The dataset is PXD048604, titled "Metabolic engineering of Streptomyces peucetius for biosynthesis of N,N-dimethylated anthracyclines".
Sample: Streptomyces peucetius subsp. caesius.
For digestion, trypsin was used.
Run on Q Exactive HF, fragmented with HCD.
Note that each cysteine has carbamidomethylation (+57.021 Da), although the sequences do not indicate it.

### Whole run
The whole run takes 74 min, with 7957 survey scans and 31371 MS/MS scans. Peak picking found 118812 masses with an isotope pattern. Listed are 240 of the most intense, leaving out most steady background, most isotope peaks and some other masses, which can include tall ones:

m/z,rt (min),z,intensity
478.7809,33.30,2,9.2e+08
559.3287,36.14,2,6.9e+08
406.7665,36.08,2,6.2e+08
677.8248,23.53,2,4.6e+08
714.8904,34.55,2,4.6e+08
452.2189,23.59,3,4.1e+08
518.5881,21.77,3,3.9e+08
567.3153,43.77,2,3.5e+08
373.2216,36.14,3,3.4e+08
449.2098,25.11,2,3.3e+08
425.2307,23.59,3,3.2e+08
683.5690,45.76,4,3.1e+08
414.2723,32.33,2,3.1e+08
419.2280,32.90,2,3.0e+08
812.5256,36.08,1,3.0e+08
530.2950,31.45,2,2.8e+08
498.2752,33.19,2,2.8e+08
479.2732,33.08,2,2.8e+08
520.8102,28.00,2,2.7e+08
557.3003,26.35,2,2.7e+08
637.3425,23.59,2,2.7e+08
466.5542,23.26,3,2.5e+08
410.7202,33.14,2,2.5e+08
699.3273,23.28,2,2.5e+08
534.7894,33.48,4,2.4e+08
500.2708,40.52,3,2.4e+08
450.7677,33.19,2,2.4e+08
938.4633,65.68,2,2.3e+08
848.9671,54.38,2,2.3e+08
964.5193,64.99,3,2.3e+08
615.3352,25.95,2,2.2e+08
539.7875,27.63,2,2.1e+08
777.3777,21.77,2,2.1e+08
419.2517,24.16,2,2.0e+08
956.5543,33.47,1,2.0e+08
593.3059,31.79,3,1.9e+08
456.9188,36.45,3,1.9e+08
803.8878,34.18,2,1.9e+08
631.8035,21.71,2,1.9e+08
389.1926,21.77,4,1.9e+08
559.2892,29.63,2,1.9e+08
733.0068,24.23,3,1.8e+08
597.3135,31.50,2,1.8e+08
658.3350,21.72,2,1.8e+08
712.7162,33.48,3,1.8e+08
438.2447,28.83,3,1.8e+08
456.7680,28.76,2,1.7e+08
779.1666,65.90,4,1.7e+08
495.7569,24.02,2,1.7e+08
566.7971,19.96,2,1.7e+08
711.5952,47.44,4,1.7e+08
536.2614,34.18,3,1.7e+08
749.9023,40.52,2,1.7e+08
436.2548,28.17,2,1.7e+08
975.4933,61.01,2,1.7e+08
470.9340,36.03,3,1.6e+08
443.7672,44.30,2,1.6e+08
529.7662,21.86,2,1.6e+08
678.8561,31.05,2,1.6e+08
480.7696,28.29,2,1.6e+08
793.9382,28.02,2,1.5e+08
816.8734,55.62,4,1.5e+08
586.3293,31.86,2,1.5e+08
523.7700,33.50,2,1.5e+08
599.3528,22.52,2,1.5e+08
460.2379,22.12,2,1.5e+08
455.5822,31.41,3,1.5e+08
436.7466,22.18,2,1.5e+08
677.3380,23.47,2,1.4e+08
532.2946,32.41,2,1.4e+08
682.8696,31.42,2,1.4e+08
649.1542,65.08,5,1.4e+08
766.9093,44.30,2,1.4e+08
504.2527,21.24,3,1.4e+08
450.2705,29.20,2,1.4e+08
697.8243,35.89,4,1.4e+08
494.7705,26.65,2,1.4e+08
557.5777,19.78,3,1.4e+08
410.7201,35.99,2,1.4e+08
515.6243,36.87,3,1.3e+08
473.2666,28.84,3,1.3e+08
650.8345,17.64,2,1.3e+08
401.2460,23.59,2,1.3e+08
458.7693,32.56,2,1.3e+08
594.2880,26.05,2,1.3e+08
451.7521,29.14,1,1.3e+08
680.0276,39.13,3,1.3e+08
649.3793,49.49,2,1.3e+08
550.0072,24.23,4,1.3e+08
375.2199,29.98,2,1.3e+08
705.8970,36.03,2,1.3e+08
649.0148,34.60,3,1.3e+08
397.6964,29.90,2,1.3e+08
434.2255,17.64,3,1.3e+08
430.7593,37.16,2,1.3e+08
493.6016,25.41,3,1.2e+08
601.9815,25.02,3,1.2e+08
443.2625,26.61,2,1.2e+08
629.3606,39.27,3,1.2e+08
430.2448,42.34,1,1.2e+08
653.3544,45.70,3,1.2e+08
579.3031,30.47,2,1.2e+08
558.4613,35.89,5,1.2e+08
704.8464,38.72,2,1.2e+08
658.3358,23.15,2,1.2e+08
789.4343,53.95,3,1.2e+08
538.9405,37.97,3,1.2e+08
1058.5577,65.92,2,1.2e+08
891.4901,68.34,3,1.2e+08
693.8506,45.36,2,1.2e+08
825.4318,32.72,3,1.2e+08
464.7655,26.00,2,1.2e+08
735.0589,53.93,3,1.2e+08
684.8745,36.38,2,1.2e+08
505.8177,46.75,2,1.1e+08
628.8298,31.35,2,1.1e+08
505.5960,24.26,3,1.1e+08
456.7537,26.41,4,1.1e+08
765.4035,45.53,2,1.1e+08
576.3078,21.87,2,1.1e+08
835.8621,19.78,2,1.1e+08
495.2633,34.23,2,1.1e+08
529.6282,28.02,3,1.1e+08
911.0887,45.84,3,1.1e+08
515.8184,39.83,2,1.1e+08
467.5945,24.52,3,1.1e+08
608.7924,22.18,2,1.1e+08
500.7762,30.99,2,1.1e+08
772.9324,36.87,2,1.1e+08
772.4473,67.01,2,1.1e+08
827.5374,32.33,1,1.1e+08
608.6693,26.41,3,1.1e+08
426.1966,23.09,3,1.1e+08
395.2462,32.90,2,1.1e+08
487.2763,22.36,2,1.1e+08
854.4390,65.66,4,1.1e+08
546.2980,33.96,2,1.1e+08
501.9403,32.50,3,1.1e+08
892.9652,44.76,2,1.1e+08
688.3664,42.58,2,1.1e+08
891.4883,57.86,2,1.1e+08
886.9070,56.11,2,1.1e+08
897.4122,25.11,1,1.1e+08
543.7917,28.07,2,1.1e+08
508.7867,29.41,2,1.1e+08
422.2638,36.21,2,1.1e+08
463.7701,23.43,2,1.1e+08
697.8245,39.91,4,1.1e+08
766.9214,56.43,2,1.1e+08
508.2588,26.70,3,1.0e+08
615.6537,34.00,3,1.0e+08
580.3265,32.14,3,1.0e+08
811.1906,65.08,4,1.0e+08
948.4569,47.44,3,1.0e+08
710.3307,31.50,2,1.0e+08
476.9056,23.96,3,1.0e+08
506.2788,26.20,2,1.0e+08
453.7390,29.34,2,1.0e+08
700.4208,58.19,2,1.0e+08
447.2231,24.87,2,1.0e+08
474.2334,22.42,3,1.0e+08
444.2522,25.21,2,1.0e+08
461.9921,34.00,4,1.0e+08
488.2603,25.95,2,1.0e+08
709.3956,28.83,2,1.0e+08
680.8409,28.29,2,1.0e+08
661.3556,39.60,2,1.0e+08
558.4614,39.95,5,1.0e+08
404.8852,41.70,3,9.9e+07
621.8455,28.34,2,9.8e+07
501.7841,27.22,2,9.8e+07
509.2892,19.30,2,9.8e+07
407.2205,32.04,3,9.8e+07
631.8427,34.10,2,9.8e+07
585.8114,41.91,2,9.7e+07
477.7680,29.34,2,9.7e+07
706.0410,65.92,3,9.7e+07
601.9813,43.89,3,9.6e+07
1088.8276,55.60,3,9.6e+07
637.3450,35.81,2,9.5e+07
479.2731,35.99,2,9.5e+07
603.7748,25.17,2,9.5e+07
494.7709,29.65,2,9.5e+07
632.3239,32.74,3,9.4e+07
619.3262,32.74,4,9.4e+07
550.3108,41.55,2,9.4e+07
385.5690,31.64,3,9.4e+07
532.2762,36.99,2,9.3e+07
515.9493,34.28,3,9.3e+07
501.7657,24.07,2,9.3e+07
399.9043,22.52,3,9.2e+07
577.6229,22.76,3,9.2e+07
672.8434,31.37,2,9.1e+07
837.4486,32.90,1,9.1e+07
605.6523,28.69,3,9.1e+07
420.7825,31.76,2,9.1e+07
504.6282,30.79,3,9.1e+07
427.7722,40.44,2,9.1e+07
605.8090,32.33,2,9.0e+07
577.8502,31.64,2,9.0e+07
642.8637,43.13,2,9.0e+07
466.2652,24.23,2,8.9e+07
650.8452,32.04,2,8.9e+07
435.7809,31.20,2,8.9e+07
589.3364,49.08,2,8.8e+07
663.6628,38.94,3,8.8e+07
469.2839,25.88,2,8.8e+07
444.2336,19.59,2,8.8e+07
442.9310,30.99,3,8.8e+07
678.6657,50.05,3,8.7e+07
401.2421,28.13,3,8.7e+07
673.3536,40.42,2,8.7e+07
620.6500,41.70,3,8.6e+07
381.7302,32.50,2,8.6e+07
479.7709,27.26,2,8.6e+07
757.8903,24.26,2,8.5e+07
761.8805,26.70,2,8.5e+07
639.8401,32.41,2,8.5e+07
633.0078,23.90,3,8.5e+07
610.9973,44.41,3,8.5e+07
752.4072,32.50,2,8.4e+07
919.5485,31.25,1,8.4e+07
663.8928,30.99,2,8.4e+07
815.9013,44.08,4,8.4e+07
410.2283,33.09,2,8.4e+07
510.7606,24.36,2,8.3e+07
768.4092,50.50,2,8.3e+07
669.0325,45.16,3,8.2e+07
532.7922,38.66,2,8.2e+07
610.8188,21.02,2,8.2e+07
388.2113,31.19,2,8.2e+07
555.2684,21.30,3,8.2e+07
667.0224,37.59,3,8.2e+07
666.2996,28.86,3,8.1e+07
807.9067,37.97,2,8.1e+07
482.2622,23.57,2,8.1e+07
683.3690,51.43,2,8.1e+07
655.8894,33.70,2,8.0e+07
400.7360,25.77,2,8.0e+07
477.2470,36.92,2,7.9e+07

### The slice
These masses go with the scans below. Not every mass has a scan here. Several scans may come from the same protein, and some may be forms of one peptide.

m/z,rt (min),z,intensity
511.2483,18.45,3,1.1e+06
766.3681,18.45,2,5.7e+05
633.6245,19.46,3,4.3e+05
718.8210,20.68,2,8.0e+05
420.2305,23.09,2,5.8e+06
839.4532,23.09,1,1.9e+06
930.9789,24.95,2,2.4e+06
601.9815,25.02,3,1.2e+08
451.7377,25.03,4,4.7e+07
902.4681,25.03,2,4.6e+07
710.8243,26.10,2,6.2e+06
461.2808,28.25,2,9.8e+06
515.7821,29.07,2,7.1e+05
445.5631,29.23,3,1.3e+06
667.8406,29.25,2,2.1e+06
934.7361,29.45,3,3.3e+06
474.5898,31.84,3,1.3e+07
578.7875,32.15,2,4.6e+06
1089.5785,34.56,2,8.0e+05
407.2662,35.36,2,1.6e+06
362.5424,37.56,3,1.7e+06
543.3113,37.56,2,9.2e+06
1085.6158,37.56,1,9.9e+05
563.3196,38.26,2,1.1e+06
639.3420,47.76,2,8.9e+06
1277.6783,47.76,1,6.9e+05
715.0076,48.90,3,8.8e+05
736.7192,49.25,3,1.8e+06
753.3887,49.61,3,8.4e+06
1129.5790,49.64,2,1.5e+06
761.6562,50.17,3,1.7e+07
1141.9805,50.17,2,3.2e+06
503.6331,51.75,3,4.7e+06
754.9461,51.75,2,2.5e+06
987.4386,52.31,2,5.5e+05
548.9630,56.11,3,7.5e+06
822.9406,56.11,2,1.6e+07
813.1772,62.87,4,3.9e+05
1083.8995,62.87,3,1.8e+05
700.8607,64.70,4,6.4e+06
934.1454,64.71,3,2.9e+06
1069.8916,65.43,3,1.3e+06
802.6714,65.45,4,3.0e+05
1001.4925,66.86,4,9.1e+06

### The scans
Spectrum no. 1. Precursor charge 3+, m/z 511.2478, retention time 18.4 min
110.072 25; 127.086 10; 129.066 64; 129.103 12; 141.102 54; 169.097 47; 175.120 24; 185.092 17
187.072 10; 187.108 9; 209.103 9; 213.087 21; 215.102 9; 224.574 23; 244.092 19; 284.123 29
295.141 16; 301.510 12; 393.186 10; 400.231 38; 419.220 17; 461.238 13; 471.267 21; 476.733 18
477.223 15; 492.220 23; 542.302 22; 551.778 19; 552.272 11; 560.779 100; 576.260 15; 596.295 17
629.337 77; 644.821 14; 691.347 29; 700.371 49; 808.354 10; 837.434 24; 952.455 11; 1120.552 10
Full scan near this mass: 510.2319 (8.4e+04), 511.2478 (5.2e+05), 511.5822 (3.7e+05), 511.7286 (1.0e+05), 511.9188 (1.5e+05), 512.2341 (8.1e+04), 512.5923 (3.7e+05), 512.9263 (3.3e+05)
Best match: GADPAPADHASAAPAGR - confident
Fragment assignments: 175.120 [y1], 400.231 [y4], 471.267 [y5], 542.302 [y6], 629.337 [y7], 700.371 [y8], 837.434 [y9], 419.220 [y9++], 952.455 [y10], 476.733 [y10++], 1120.552 [y12], 560.779 [y12++], 596.295 [y13++], 644.821 [y14++], 129.066 [b2], 244.092 [b3], 551.778 [y12-H2O++], 552.272 [y12-NH3++], 141.102 [int PA-CO], 169.097 [int PA], 185.092 [int DP-CO], 187.072 [int AD], 209.103 [int HA], 213.087 [int DP], 284.123 [int ADP], 492.220 [int PADHA], 110.072 [imm(H)]

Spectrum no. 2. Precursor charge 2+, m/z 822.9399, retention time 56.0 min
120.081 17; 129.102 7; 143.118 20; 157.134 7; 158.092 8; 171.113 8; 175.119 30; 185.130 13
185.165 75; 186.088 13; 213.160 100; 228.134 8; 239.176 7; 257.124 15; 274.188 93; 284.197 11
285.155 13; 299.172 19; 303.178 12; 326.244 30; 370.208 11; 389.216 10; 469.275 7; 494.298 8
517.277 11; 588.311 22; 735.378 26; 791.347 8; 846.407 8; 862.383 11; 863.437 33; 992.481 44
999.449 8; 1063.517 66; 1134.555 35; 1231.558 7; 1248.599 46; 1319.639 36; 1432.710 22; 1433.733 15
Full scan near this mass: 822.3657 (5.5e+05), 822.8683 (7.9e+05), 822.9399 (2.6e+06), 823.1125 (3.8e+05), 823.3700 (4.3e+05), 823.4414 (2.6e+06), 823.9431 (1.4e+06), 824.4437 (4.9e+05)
Best match: IVLANAAEQFAQDVR - confident
Fragment assignments: 175.119 [y1], 274.188 [y2], 389.216 [y3], 517.277 [y4], 588.311 [y5], 735.378 [y6], 863.437 [y7], 992.481 [y8], 1063.517 [y9], 1134.555 [y10], 1248.599 [y11], 1319.639 [y12], 1432.710 [y13], 213.160 [b2], 326.244 [b3], 158.092 [y1-NH3], 846.407 [y7-NH3], 494.298 [b5-NH3], 185.165 [a2], 157.134 [int LA-CO], 185.130 [int LA], 186.088 [int AN], 257.124 [int ANA], 284.197 [int VLA], 299.172 [int LAN], 370.208 [int LANA], 120.081 [imm(F)]

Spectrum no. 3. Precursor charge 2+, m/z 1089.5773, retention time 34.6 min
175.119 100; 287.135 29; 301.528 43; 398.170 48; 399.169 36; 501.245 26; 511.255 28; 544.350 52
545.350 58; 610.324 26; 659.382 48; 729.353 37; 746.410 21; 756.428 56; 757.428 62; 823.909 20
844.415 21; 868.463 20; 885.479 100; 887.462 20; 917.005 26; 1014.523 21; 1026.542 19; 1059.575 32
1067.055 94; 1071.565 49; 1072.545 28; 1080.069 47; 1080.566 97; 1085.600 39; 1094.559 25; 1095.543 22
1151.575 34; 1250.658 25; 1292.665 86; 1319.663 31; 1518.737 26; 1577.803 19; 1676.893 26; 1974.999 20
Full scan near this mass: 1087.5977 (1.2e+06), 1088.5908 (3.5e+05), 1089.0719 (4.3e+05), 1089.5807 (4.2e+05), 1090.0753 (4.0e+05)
Best match: TGGERVEVVVHEPEQITAAR at M+1 - confident
Fragment assignments: 175.119 [y1], 659.382 [y6], 885.479 [y8], 1014.523 [y9], 1151.575 [y10], 1250.658 [y11], 1577.803 [y14], 1676.893 [y15], 917.005 [y16++], 501.245 [b5], 729.353 [b7], 1026.542 [b10], 1292.665 [b12], 1518.737 [b14], 823.909 [b15++], 868.463 [y8-NH3], 1080.069 [p-H2O++], 1080.566 [p-NH3++]

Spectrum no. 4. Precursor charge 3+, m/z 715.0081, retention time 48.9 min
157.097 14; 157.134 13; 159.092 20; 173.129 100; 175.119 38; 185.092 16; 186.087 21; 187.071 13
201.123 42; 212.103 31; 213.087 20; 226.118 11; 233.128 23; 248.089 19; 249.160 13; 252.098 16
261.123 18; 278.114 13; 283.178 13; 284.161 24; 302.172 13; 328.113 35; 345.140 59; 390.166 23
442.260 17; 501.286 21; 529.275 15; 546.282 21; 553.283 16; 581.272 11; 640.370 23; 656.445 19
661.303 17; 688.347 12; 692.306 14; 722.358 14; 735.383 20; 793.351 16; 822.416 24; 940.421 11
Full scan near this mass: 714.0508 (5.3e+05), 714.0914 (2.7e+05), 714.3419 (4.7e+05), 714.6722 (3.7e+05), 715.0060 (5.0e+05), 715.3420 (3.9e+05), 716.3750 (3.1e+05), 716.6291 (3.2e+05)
Best match: not identified

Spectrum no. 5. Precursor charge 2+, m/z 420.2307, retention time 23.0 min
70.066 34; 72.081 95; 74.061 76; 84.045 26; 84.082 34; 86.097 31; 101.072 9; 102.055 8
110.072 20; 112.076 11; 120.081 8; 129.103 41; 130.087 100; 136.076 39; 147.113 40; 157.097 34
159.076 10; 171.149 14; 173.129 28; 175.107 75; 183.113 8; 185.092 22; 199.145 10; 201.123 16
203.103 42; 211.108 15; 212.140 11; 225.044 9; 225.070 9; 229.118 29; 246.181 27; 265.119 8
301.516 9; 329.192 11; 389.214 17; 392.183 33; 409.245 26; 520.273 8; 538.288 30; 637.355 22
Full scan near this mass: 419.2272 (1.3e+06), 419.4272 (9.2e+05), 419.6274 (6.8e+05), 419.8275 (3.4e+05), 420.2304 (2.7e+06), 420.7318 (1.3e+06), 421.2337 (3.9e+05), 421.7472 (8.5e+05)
Best match: TTVEYVK - confident
Fragment assignments: 147.113 [y1], 246.181 [y2], 409.245 [y3], 538.288 [y4], 637.355 [y5], 203.103 [b2], 129.103 [y1-H2O], 130.087 [y1-NH3], 520.273 [y4-H2O], 185.092 [b2-H2O], 74.061 [a1], 175.107 [a2], 173.129 [int TV-CO], 183.113 [int TV-H2O], 201.123 [int TV], 211.108 [int VE-H2O], 229.118 [int VE], 392.183 [int VEY], 72.081 [imm(V)], 84.045 [imm(E-H2O)], 84.082 [imm(K-NH3)], 102.055 [imm(E)], 136.076 [imm(Y)]

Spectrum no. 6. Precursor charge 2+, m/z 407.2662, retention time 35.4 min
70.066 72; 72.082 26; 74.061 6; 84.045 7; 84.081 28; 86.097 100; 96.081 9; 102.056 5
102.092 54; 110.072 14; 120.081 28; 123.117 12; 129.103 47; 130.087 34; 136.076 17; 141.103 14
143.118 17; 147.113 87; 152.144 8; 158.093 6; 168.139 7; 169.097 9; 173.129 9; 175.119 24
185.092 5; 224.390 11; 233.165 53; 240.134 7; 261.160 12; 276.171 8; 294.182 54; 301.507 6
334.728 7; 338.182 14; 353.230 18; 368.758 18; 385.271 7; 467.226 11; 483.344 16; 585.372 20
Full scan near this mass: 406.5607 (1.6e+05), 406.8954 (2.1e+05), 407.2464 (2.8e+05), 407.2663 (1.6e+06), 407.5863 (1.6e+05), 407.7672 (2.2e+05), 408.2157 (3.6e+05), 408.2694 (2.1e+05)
Best match: not identified

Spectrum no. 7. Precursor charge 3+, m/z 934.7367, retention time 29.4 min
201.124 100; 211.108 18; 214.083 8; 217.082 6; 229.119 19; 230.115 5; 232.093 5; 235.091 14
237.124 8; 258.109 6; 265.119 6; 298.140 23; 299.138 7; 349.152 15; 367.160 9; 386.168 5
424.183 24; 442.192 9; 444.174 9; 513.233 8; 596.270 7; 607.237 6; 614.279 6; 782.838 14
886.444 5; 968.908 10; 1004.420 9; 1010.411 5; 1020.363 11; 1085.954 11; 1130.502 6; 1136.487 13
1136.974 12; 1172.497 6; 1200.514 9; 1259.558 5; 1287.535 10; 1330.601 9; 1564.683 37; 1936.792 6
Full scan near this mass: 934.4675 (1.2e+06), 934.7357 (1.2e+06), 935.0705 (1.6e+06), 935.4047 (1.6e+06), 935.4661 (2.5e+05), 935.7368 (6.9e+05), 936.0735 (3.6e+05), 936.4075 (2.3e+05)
Best match: EVSSGATYAGEADPYRKPEDEDEASE - probable
Fragment assignments: 235.091 [y2], 1020.363 [y9], 1564.683 [y13], 782.838 [y13++], 1936.792 [y17], 968.908 [y17++], 1004.420 [y18++], 1085.954 [y19++], 1136.487 [y20++], 1200.514 [y22++], 1287.535 [y24++], 229.119 [b2], 217.082 [y2-H2O], 211.108 [b2-H2O], 298.140 [b3-H2O], 442.192 [b5-H2O], 513.233 [b6-H2O], 614.279 [b7-H2O], 201.124 [a2], 214.083 [int SSG-H2O], 230.115 [int GAT], 232.093 [int SSG], 237.124 [int TY-CO], 258.109 [int AGE], 265.119 [int TY]

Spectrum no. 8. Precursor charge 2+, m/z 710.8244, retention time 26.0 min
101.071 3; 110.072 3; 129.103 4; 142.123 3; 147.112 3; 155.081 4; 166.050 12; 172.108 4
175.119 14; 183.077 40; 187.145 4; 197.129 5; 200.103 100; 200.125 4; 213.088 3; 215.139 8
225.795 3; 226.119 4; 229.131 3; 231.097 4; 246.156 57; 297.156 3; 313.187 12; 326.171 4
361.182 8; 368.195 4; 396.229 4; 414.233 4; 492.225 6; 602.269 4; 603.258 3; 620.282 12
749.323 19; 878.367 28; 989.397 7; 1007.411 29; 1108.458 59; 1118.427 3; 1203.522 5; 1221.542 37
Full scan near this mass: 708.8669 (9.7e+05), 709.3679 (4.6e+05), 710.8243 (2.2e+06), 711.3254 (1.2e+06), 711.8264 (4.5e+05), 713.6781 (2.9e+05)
Best match: AQLTEEEQMDAR - confident
Fragment assignments: 175.119 [y1], 246.156 [y2], 361.182 [y3], 492.225 [y4], 620.282 [y5], 749.323 [y6], 878.367 [y7], 1007.411 [y8], 1108.458 [y9], 1221.542 [y10], 200.103 [b2], 313.187 [b3], 414.233 [b4], 229.131 [y2-NH3], 602.269 [y5-H2O], 603.258 [y5-NH3], 989.397 [y8-H2O], 1203.522 [y10-H2O], 183.077 [b2-NH3], 396.229 [b4-H2O], 172.108 [a2], 187.145 [int LT-CO], 197.129 [int LT-H2O], 213.088 [int TE-H2O], 215.139 [int LT], 231.097 [int TE], 101.071 [imm(Q)]

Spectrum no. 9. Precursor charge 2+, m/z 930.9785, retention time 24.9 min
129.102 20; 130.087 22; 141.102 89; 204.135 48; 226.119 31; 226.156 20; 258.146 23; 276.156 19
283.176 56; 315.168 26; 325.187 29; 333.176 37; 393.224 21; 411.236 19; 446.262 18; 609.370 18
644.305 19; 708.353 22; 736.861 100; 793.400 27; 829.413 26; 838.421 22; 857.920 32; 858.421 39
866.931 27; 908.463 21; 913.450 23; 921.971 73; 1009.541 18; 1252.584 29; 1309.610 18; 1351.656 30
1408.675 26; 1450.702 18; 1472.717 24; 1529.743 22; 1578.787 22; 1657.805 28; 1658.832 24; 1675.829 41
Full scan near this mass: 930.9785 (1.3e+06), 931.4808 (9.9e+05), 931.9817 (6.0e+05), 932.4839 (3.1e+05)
Best match: no reliable match

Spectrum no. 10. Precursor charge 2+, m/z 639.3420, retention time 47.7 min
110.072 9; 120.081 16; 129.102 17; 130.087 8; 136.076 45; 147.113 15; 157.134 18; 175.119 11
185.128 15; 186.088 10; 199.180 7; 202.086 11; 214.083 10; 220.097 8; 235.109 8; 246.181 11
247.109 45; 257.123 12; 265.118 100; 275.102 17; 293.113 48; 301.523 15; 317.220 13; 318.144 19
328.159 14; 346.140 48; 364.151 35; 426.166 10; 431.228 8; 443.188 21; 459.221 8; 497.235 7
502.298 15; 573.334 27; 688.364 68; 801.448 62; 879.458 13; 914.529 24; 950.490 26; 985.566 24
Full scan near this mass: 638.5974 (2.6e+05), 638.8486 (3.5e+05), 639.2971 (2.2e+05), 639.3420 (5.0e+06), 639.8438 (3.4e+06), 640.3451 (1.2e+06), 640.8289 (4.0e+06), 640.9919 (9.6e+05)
Best match: EYALLDAANAVK - confident
Fragment assignments: 147.113 [y1], 246.181 [y2], 317.220 [y3], 502.298 [y5], 573.334 [y6], 688.364 [y7], 801.448 [y8], 914.529 [y9], 985.566 [y10], 293.113 [b2], 364.151 [b3], 129.102 [y1-H2O], 130.087 [y1-NH3], 275.102 [b2-H2O], 346.140 [b3-H2O], 459.221 [b4-H2O], 265.118 [a2], 157.134 [int AL-CO], 185.128 [int AL], 186.088 [int AN], 235.109 [int YA], 257.123 [int AAN], 328.159 [int AANA], 136.076 [imm(Y)]

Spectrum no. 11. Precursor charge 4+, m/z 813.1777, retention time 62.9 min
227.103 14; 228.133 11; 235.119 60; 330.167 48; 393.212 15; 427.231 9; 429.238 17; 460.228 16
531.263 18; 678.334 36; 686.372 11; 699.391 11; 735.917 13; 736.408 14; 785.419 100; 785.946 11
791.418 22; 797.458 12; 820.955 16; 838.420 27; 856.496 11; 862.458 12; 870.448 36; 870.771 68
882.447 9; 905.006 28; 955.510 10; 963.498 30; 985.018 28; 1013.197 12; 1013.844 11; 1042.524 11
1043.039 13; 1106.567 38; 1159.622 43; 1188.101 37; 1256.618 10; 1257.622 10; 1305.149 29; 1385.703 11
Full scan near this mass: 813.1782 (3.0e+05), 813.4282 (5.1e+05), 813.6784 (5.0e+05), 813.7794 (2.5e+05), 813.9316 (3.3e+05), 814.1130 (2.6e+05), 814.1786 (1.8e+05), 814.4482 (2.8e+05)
Best match: IVSELVPHYGADCPAAVVAMASRPEELVLR - probable
Fragment assignments: 686.372 [y12++], 735.917 [y13++], 820.955 [y15++], 856.496 [y16++], 905.006 [y17++], 985.018 [y18++], 1042.524 [y19++], 1106.567 [y21++], 1188.101 [y22++], 1256.618 [y23++], 1305.149 [y24++], 870.448 [y24+++], 1013.197 [y28+++], 429.238 [b4], 330.167 [int SEL]

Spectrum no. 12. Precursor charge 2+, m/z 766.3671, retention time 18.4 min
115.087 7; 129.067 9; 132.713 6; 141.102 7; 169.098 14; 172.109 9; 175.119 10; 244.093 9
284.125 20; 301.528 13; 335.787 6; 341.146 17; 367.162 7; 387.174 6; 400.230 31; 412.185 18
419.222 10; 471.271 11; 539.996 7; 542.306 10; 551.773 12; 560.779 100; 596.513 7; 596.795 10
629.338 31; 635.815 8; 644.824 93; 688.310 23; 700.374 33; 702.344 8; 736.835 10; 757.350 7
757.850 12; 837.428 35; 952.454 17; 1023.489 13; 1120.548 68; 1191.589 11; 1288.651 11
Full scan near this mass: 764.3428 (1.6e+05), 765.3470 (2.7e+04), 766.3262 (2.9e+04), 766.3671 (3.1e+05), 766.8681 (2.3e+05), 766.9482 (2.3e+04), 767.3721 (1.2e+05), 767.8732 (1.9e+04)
Same neutral mass as scan 1, in a different charge state and at about the same time. Shared peaks include that scan's y7, y8, y9, y9++, y10, y12, y12++ and y14++.
Best match: GADPAPADHASAAPAGR - confident
Fragment assignments: 175.119 [y1], 400.230 [y4], 471.271 [y5], 542.306 [y6], 629.338 [y7], 700.374 [y8], 837.428 [y9], 419.222 [y9++], 952.454 [y10], 1023.489 [y11], 1120.548 [y12], 560.779 [y12++], 1191.589 [y13], 1288.651 [y14], 644.824 [y14++], 702.344 [y15++], 129.067 [b2], 244.093 [b3], 341.146 [b4], 412.185 [b5], 551.773 [y12-H2O++], 635.815 [y14-H2O++], 757.350 [p-H2O++], 757.850 [p-NH3++], 141.102 [int PA-CO], 169.098 [int PA], 284.125 [int ADP]

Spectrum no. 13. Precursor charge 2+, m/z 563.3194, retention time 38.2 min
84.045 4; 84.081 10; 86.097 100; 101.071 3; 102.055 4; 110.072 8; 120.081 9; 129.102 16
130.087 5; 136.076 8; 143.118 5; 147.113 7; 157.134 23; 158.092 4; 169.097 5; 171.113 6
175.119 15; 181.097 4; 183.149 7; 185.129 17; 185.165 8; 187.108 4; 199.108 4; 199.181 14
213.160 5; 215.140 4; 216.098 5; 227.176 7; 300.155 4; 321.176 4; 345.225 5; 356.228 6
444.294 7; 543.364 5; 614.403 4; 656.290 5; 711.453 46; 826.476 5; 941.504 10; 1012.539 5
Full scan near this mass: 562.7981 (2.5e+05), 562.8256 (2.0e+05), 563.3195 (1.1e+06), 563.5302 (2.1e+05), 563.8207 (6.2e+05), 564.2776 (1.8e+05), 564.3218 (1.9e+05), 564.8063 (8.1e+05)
Best match: IADDPAVVGLR - confident
Fragment assignments: 175.119 [y1], 345.225 [y3], 444.294 [y4], 543.364 [y5], 614.403 [y6], 711.453 [y7], 356.228 [y7++], 826.476 [y8], 941.504 [y9], 1012.539 [y10], 185.129 [b2], 300.155 [b3], 158.092 [y1-NH3], 157.134 [a2], 143.118 [int AV-CO], 169.097 [int PA], 171.113 [int AV], 86.097 [imm(L/I)]

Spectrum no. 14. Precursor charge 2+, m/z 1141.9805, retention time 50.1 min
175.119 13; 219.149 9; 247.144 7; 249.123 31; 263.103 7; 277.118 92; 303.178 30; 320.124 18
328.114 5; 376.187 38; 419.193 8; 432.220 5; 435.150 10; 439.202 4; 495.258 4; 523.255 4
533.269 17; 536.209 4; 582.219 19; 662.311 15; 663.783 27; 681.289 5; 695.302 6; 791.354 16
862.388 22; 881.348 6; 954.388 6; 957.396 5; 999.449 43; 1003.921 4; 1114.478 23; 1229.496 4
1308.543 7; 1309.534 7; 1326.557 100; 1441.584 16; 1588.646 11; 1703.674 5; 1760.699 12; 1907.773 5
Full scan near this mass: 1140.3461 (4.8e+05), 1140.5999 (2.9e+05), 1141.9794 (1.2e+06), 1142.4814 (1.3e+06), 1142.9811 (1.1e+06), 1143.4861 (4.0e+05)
Best match: FEVFGDFDPDDHAEETEQR - confident
Fragment assignments: 175.119 [y1], 303.178 [y2], 432.220 [y3], 533.269 [y4], 662.311 [y5], 791.354 [y6], 862.388 [y7], 999.449 [y8], 1114.478 [y9], 1229.496 [y10], 1326.557 [y11], 663.783 [y11++], 1441.584 [y12], 1588.646 [y13], 1703.674 [y14], 1760.699 [y15], 1907.773 [y16], 954.388 [y16++], 1003.921 [y17++], 277.118 [b2], 376.187 [b3], 523.255 [b4], 695.302 [b6], 957.396 [b8], 1308.543 [y11-H2O], 1309.534 [y11-NH3], 249.123 [a2], 495.258 [a4], 219.149 [int VF-CO], 247.144 [int VF], 263.103 [int DF], 320.124 [int FGD], 328.114 [int DPD], 419.193 [int VFGD], 435.150 [int GDFD], 536.209 [int PDDHA]

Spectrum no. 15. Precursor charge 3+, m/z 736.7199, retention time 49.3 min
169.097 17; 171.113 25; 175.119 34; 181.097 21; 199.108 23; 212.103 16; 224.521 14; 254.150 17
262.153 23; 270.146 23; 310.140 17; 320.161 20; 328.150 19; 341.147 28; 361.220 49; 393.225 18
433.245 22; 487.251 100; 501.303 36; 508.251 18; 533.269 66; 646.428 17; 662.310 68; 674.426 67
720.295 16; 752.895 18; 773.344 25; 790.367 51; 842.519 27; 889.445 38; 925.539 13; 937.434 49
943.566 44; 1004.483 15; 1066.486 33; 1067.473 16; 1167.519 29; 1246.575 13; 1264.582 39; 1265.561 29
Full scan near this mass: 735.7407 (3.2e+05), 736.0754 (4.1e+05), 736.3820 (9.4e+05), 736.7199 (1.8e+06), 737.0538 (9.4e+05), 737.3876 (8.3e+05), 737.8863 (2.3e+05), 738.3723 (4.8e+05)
Best match: KLGVYLPATPTEFQEGDVSR at M+1 - confident
Fragment assignments: 175.119 [y1], 262.153 [y2], 361.220 [y3], 533.269 [y5], 662.310 [y6], 790.367 [y7], 937.434 [y8], 1066.486 [y9], 1167.519 [y10], 1264.582 [y11], 674.426 [b6], 842.519 [b8], 943.566 [b9], 773.344 [y7-NH3], 1246.575 [y11-H2O], 925.539 [b9-H2O], 646.428 [a6], 169.097 [int PA], 171.113 [int LG], 181.097 [int TP-H2O], 199.108 [int TP], 270.146 [int PAT], 310.140 [int PTE-H2O], 320.161 [int GVY], 328.150 [int PTE], 433.245 [int LGVY]

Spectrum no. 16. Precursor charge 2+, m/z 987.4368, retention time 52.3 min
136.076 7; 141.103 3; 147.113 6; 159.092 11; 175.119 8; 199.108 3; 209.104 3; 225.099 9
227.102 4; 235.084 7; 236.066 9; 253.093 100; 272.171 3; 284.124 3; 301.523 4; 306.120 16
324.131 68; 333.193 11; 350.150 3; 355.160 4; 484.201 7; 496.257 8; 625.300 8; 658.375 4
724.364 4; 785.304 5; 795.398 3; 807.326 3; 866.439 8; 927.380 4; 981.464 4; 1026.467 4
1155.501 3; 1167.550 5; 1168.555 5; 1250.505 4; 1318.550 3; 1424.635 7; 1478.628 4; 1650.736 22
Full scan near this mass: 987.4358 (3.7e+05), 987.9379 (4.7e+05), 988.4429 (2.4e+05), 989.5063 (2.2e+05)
Best match: no confident match

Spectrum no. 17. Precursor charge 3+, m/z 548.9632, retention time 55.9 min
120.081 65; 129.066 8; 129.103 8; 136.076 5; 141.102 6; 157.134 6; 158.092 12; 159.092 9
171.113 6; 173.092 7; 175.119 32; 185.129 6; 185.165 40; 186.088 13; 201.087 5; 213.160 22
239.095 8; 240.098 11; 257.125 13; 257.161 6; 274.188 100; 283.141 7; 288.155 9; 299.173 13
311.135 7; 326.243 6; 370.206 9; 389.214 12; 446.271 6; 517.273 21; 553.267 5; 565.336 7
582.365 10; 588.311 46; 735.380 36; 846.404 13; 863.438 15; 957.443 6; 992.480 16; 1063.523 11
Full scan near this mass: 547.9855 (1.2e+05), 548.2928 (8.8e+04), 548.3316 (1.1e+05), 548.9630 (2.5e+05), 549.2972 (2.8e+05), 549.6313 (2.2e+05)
The same neutral mass as scan 2, in a different charge state and at about the same time. Recurring here: scan 2's y2, y3, y4, y5, y6, y7, y8 and y9.
Best match: IVLANAAEQFAQDVR - confident
Fragment assignments: 175.119 [y1], 274.188 [y2], 389.214 [y3], 517.273 [y4], 588.311 [y5], 735.380 [y6], 863.438 [y7], 992.480 [y8], 1063.523 [y9], 213.160 [b2], 326.243 [b3], 582.365 [b6], 158.092 [y1-NH3], 257.161 [y2-NH3], 846.404 [y7-NH3], 565.336 [b6-NH3], 185.165 [a2], 157.134 [int LA-CO], 173.092 [int AE-CO], 185.129 [int LA], 186.088 [int AN], 201.087 [int AE], 257.125 [int ANA], 299.173 [int LAN], 370.206 [int LANA], 120.081 [imm(F)]

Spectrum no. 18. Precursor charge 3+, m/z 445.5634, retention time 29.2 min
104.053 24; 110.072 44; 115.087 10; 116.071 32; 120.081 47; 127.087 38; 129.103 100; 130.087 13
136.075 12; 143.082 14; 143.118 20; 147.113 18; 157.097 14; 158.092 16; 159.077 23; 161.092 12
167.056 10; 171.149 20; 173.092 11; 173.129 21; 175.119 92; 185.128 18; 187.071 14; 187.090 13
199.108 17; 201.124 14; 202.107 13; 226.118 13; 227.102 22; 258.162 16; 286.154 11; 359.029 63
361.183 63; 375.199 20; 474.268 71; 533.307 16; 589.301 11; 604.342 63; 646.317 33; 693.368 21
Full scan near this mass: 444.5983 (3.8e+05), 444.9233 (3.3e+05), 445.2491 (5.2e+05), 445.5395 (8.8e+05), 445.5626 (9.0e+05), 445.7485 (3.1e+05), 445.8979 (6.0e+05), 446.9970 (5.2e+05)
Best match: KFDAEGNVIGER - probable
Fragment assignments: 175.119 [y1], 361.183 [y3], 474.268 [y4], 158.092 [y1-NH3], 286.154 [y2-H2O], 258.162 [b2-H2O], 120.081 [imm(F)]

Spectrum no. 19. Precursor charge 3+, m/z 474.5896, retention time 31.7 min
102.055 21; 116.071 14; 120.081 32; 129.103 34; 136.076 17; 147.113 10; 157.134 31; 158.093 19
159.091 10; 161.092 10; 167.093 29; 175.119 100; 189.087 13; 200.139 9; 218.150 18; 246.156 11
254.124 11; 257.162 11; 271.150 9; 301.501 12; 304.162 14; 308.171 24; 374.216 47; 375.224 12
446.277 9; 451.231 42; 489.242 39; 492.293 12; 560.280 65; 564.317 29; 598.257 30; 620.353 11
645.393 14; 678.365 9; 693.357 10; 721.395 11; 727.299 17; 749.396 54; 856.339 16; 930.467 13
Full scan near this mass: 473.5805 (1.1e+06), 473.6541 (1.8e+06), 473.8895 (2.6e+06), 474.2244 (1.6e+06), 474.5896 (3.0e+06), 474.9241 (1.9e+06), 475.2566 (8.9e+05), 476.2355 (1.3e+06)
Best match: IAGHDLAAEAQAVR - possible
Fragment assignments: 175.119 [y1], 304.162 [b6++], 678.365 [b7], 749.396 [b8], 158.093 [y1-NH3], 257.162 [y2-NH3], 157.134 [a2], 721.395 [a8], 102.055 [imm(E)]
Likely also present: NRPDDEELFER, 3+, precursor 473.89. Ions: 271.150 [b2], 451.231 [y3], 564.317 [y4], 598.257 [b5], 693.357 [y5], 727.299 [b6], 856.339 [b7]

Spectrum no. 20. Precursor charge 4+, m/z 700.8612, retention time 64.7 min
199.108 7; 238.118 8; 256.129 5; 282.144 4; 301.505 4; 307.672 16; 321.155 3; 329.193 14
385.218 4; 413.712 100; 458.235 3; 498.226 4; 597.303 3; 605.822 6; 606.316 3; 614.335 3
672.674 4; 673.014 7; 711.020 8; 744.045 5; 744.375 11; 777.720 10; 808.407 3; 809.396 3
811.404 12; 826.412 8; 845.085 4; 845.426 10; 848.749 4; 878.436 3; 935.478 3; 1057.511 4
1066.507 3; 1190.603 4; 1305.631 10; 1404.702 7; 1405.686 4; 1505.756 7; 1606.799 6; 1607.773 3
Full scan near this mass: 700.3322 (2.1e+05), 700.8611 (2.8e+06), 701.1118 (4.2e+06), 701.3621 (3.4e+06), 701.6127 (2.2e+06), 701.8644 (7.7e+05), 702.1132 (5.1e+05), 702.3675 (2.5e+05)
Best match: LGPTTTVDEALTYIDRLDPDREPGR - probable
Fragment assignments: 329.193 [y3], 458.235 [y4], 614.335 [y5], 307.672 [y5++], 826.412 [y7], 413.712 [y7++], 605.822 [y10++], 672.674 [y17+++], 711.020 [y18+++], 744.045 [y19+++], 777.720 [y20+++], 811.404 [y21+++], 845.085 [y22+++], 597.303 [y5-NH3], 808.407 [y7-H2O], 809.396 [y7-NH3], 935.478 [y16-NH3++], 1057.511 [y18-NH3++], 199.108 [int PT], 238.118 [int GPT-H2O], 256.129 [int GPT], 385.218 [int IDR], 498.226 [int PDRE], 673.014 [y17+++ 13C], 744.375 [y19+++ 13C], 845.426 [y22+++ 13C]

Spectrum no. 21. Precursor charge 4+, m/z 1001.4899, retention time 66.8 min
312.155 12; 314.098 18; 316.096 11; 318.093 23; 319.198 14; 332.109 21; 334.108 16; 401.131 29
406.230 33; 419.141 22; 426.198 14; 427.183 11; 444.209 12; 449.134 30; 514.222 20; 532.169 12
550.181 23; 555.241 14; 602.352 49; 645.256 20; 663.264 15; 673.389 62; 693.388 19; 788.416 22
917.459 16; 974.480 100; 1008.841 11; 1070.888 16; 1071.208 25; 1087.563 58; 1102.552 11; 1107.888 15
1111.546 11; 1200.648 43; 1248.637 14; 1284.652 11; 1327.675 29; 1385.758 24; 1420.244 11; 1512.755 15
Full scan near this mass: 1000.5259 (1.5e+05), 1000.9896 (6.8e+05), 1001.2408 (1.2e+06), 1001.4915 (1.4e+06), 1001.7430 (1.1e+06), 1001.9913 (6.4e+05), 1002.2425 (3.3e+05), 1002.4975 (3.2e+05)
Best match: MSDDTLQSVADAISAFKQQFETSDGKLLGEDAPVSTAK at M+2 - unlikely or MSDDTLQSVADAISAFKQ[Deamidated]QFETSDGKLLGEDAPVSTAK at M+1 - unlikely or MSDDTLQSVADAISAFKQQ[Deamidated]FETSDGKLLGEDAPVSTAK at M+1 - unlikely or MSDDTLQ[Deamidated]SVADAISAFKQQFETSDGKLLGEDAPVSTAK at M+1 - unlikely
The 1 Da shift has two readings: isotope or deamidation.
Fragment assignments for the first candidate: 319.198 [y3], 406.230 [y4], 602.352 [y6], 673.389 [y7], 788.416 [y8], 917.459 [y9], 974.480 [y10], 1087.563 [y11], 1200.648 [y12], 1385.758 [y14], 693.388 [y14++], 1248.637 [y23++], 1327.675 [y25++], 1512.755 [y29++], 1008.841 [y29+++], 1070.888 [y31+++], 334.108 [b3], 449.134 [b4], 550.181 [b5], 663.264 [b6], 316.096 [b3-H2O], 532.169 [b5-H2O], 645.256 [b6-H2O], 314.098 [int DDT-H2O], 318.093 [int SDD], 332.109 [int DDT], 419.141 [int SDDT]

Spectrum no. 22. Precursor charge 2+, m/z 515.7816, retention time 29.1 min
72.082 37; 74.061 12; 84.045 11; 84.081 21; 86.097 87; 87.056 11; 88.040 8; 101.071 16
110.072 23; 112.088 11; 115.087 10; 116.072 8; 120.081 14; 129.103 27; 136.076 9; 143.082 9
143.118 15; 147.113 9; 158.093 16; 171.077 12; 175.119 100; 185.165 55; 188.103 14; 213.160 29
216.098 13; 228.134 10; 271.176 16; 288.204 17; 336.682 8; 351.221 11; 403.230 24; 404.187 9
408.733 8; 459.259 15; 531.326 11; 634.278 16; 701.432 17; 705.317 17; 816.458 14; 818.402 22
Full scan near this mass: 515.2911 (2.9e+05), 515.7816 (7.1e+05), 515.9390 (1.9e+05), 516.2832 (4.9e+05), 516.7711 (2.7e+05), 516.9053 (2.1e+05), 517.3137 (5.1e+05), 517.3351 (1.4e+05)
Best match: LVLATEGGDR - confident
Fragment assignments: 175.119 [y1], 404.187 [y4], 634.278 [y6], 705.317 [y7], 818.402 [y8], 213.160 [b2], 158.093 [y1-NH3], 185.165 [a2], 72.082 [imm(V)], 74.061 [imm(T)], 84.045 [imm(E-H2O)], 86.097 [imm(L/I)], 88.040 [imm(D)], 112.088 [imm(R-NH3)]

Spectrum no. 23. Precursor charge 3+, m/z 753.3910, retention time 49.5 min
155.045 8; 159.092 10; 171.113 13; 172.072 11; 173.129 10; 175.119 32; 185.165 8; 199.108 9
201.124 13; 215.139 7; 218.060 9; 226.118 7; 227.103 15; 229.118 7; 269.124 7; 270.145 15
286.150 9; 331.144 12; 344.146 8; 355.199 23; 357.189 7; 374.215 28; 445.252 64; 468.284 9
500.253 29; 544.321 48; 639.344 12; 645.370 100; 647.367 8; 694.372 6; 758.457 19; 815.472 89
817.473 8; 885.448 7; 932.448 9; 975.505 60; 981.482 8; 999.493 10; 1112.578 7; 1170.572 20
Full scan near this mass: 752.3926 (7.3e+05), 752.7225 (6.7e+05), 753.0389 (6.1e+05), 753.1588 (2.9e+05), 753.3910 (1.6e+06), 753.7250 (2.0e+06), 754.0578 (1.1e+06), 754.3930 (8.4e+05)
Best match: GNPEKISTLDDLCGLTVAAQR - probable
Fragment assignments: 175.119 [y1], 374.215 [y3], 445.252 [y4], 544.321 [y5], 645.370 [y6], 758.457 [y7], 815.472 [y8], 975.505 [y9], 172.072 [b2], 269.124 [b3], 639.344 [b6], 1170.572 [b11], 286.150 [y2-NH3], 357.189 [y3-NH3], 155.045 [b2-NH3], 171.113 [int GL], 173.129 [int IS-CO], 199.108 [int PE-CO], 201.124 [int IS], 215.139 [int TL], 218.060 [int CG], 227.103 [int PE], 229.118 [int LD], 331.144 [int LCG], 344.146 [int LDD], 355.199 [int PEK], 468.284 [int PEKI]

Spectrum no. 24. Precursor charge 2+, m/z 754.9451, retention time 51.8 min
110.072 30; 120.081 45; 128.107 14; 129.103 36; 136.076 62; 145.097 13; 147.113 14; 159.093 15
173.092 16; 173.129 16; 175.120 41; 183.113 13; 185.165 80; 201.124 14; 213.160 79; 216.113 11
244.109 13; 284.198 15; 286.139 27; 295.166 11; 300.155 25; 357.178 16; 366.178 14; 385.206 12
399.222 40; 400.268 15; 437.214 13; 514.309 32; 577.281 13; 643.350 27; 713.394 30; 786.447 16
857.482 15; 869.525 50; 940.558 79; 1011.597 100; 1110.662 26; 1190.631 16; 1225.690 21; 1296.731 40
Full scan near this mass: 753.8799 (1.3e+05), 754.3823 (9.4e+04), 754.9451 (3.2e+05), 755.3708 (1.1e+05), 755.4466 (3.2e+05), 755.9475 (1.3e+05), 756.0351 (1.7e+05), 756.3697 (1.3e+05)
Best match: VLADVAAILENPKR - confident
Fragment assignments: 175.120 [y1], 400.268 [y3], 514.309 [y4], 643.350 [y5], 869.525 [y7], 940.558 [y8], 1011.597 [y9], 1110.662 [y10], 1225.690 [y11], 1296.731 [y12], 213.160 [b2], 284.198 [b3], 399.222 [b4], 185.165 [a2], 286.139 [int ADV], 300.155 [int LAD], 357.178 [int LEN]

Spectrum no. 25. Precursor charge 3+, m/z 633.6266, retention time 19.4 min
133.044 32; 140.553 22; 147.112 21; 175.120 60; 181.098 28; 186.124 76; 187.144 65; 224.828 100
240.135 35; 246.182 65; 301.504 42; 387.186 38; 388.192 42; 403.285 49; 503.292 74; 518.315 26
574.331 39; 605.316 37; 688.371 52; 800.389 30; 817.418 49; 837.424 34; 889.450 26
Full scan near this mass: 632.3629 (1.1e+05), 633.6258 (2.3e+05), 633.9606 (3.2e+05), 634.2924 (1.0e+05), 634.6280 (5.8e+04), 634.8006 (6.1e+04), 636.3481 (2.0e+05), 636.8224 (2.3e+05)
Best match: unknown

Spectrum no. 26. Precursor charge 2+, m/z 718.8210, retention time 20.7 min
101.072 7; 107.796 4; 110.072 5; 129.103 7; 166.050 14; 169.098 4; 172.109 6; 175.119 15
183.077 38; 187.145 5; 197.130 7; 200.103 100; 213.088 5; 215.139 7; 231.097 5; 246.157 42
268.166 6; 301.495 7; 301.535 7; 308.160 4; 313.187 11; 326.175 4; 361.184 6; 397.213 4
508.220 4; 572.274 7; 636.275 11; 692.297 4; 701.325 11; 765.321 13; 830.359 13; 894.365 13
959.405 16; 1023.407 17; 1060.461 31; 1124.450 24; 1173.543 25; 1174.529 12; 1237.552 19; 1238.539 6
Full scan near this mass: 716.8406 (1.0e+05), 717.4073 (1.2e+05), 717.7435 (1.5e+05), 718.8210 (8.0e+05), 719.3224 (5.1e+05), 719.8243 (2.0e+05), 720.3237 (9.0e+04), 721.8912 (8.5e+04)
Compared with scan 8, the neutral mass is about 15.99 Da heavier. Recurring here: scan 8's b2, b3, y1, y2 and y3. Shifted by that mass: that scan's y4 to 508.220, y5 to 636.275, y6 to 765.321, y7 to 894.365, y8 to 1023.407.
Best match: AQLTEEEQM[Oxidation]DAR - confident
Fragment assignments: 175.119 [y1], 246.157 [y2], 361.184 [y3], 508.220 [y4], 636.275 [y5], 765.321 [y6], 894.365 [y7], 1023.407 [y8], 1124.450 [y9], 200.103 [b2], 313.187 [b3], 701.325 [y6-CH4SO], 959.405 [y8-CH4SO], 1060.461 [y9-CH4SO], 1173.543 [y10-CH4SO], 183.077 [b2-NH3], 397.213 [b4-NH3], 172.109 [a2], 187.145 [int LT-CO], 197.130 [int LT-H2O], 213.088 [int TE-H2O], 215.139 [int LT], 231.097 [int TE], 101.072 [imm(Q)]

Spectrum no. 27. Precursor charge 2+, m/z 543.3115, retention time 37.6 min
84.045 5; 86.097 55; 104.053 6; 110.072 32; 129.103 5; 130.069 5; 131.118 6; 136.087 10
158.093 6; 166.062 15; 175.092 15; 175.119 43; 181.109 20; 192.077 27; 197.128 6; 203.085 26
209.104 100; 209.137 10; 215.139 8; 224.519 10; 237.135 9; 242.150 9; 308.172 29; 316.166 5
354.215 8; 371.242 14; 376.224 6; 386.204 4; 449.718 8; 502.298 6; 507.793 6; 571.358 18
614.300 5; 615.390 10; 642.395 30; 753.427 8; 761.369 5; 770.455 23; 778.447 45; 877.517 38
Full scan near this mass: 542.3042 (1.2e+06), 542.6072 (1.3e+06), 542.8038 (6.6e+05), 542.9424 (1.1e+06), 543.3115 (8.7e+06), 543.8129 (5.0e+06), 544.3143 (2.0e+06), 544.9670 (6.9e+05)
Best match: MAIQATVPVR - confident
Fragment assignments: 175.119 [y1], 371.242 [y3], 571.358 [y5], 642.395 [y6], 770.455 [y7], 203.085 [b2], 316.166 [b3], 158.093 [y1-NH3], 354.215 [y3-NH3], 753.427 [y7-NH3], 175.092 [a2], 84.045 [imm(Q-NH3)], 86.097 [imm(L/I)], 104.053 [imm(M)]
Likely also present: AHVYLVLDR, 2+, precursor 543.31. Ions: 209.104 [b2], 308.172 [b3], 502.298 [y4], 778.447 [y6], 877.517 [y7]

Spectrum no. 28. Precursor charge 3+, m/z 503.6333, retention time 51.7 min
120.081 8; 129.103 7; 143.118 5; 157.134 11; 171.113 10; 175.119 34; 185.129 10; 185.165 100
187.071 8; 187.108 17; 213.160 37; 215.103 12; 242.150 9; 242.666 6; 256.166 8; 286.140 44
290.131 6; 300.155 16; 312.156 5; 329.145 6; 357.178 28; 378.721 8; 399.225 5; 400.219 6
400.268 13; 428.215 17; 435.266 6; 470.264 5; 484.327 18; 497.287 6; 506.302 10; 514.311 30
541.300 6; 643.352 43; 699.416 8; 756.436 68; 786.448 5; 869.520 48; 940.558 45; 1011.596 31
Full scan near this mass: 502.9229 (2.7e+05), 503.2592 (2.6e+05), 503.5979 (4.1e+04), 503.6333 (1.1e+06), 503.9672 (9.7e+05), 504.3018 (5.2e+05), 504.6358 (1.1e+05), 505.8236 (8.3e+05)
Same neutral mass as scan 24, at another charge and at about the same time. Recurring here: scan 24's b4, y1, y3, y4, y5, y7, y8 and y9.
Best match: VLADVAAILENPKR - confident
Fragment assignments: 175.119 [y1], 400.268 [y3], 514.311 [y4], 643.352 [y5], 756.436 [y6], 378.721 [y6++], 869.520 [y7], 435.266 [y7++], 940.558 [y8], 1011.596 [y9], 506.302 [y9++], 213.160 [b2], 399.225 [b4], 497.287 [y4-NH3], 185.165 [a2], 143.118 [int VA-CO], 157.134 [int LA-CO], 171.113 [int VA], 185.129 [int LA], 187.071 [int AD], 187.108 [int DV-CO], 215.103 [int DV], 242.150 [int VAA], 256.166 [int AAI], 286.140 [int ADV], 300.155 [int LAD], 357.178 [int LEN], 470.264 [int ILEN]

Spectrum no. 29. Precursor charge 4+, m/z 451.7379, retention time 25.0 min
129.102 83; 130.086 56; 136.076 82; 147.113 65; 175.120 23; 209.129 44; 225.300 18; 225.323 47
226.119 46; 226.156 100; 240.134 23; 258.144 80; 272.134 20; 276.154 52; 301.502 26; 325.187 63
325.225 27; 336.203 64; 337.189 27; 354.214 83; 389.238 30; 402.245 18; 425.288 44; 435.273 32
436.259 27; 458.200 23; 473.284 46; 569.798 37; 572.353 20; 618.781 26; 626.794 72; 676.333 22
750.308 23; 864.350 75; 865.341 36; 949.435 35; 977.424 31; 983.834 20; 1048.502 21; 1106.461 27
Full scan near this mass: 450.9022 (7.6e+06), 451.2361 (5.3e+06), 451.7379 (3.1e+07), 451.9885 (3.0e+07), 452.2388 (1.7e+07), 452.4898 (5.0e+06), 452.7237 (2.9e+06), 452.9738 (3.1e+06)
Best match: KPQVVGERDEYNIEK - confident
Fragment assignments: 147.113 [y1], 276.154 [y2], 389.238 [y3], 626.794 [y10++], 676.333 [y11++], 226.156 [b2], 354.214 [b3], 337.189 [b9+++], 569.798 [b10++], 129.102 [y1-H2O], 130.086 [y1-NH3], 258.144 [y2-H2O], 1048.502 [y8-H2O], 209.129 [b2-NH3], 336.203 [b3-H2O], 435.273 [b4-H2O], 436.259 [b4-NH3], 226.119 [int PQ], 272.134 [int RD], 325.187 [int PQV], 458.200 [int GERD], 136.076 [imm(Y)]

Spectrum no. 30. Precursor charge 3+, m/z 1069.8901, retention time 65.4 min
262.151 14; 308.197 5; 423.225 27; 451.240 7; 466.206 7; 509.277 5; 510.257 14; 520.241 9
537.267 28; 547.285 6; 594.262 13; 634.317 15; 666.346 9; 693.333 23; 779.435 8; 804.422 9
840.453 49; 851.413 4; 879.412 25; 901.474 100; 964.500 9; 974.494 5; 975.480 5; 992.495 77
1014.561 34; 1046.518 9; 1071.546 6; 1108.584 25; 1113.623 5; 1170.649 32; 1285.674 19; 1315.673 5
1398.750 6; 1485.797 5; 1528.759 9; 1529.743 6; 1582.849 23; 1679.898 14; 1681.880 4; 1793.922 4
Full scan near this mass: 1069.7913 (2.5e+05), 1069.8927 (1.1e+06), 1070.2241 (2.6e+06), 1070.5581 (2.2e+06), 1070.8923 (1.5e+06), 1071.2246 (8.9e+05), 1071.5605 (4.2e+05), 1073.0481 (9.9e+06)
Best match: GAEAHQVWLPPLDNPPSLDGVLPGLSGVESR - confident
Fragment assignments: 262.151 [y2], 547.285 [y5], 634.317 [y6], 804.422 [y8], 901.474 [y9], 451.240 [y9++], 1014.561 [y10], 1113.623 [y11], 1170.649 [y12], 1285.674 [y13], 1398.750 [y14], 1485.797 [y15], 1582.849 [y16], 1679.898 [y17], 840.453 [y17++], 1108.584 [y22++], 466.206 [b5], 594.262 [b6], 693.333 [b7], 879.412 [b8], 992.495 [b9], 1528.759 [b14], 974.494 [b9-H2O], 1071.546 [b10-H2O], 851.413 [a8], 964.500 [a9], 308.197 [int LPP], 423.225 [int PPLD], 510.257 [int PPSLD], 537.267 [int PPLDN]

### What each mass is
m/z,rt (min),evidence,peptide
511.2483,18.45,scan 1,GADPAPADHASAAPAGR
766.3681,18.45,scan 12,GADPAPADHASAAPAGR
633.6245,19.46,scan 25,unlabelled
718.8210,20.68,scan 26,AQLTEEEQM[Oxidation]DAR
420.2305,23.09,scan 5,TTVEYVK
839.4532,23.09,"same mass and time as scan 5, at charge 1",TTVEYVK
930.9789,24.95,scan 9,unlabelled
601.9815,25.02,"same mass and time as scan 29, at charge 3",KPQVVGERDEYNIEK
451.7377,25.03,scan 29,KPQVVGERDEYNIEK
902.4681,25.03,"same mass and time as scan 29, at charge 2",KPQVVGERDEYNIEK
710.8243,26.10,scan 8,AQLTEEEQMDAR
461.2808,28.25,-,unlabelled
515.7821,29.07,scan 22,LVLATEGGDR
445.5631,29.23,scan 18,KFDAEGNVIGER
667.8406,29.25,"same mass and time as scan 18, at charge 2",KFDAEGNVIGER
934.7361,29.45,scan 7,EVSSGATYAGEADPYRKPEDEDEASE
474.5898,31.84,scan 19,IAGHDLAAEAQAVR (only a guess)
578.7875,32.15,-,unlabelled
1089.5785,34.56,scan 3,TGGERVEVVVHEPEQITAAR at M+1
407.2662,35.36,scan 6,unlabelled
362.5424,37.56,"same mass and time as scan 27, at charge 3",MAIQATVPVR
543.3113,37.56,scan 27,MAIQATVPVR
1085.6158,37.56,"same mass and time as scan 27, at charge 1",MAIQATVPVR
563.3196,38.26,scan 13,IADDPAVVGLR
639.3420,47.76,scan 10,EYALLDAANAVK
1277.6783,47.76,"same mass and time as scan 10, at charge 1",EYALLDAANAVK
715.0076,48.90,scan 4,unlabelled
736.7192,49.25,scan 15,KLGVYLPATPTEFQEGDVSR at M+1
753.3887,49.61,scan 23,GNPEKISTLDDLCGLTVAAQR
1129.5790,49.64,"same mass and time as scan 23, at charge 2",GNPEKISTLDDLCGLTVAAQR
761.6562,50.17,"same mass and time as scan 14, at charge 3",FEVFGDFDPDDHAEETEQR
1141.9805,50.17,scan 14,FEVFGDFDPDDHAEETEQR
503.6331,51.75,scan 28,VLADVAAILENPKR
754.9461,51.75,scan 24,VLADVAAILENPKR
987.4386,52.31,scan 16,unlabelled
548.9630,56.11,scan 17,IVLANAAEQFAQDVR
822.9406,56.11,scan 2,IVLANAAEQFAQDVR
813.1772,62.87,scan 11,IVSELVPHYGADCPAAVVAMASRPEELVLR
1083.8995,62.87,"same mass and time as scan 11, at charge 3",IVSELVPHYGADCPAAVVAMASRPEELVLR
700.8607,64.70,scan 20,LGPTTTVDEALTYIDRLDPDREPGR
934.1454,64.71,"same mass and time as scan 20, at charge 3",LGPTTTVDEALTYIDRLDPDREPGR
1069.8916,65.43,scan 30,GAEAHQVWLPPLDNPPSLDGVLPGLSGVESR
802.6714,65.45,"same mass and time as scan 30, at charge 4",GAEAHQVWLPPLDNPPSLDGVLPGLSGVESR
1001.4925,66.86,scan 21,MSDDTLQSVADAISAFKQQFETSDGKLLGEDAPVSTAK at M+2 (uncertain)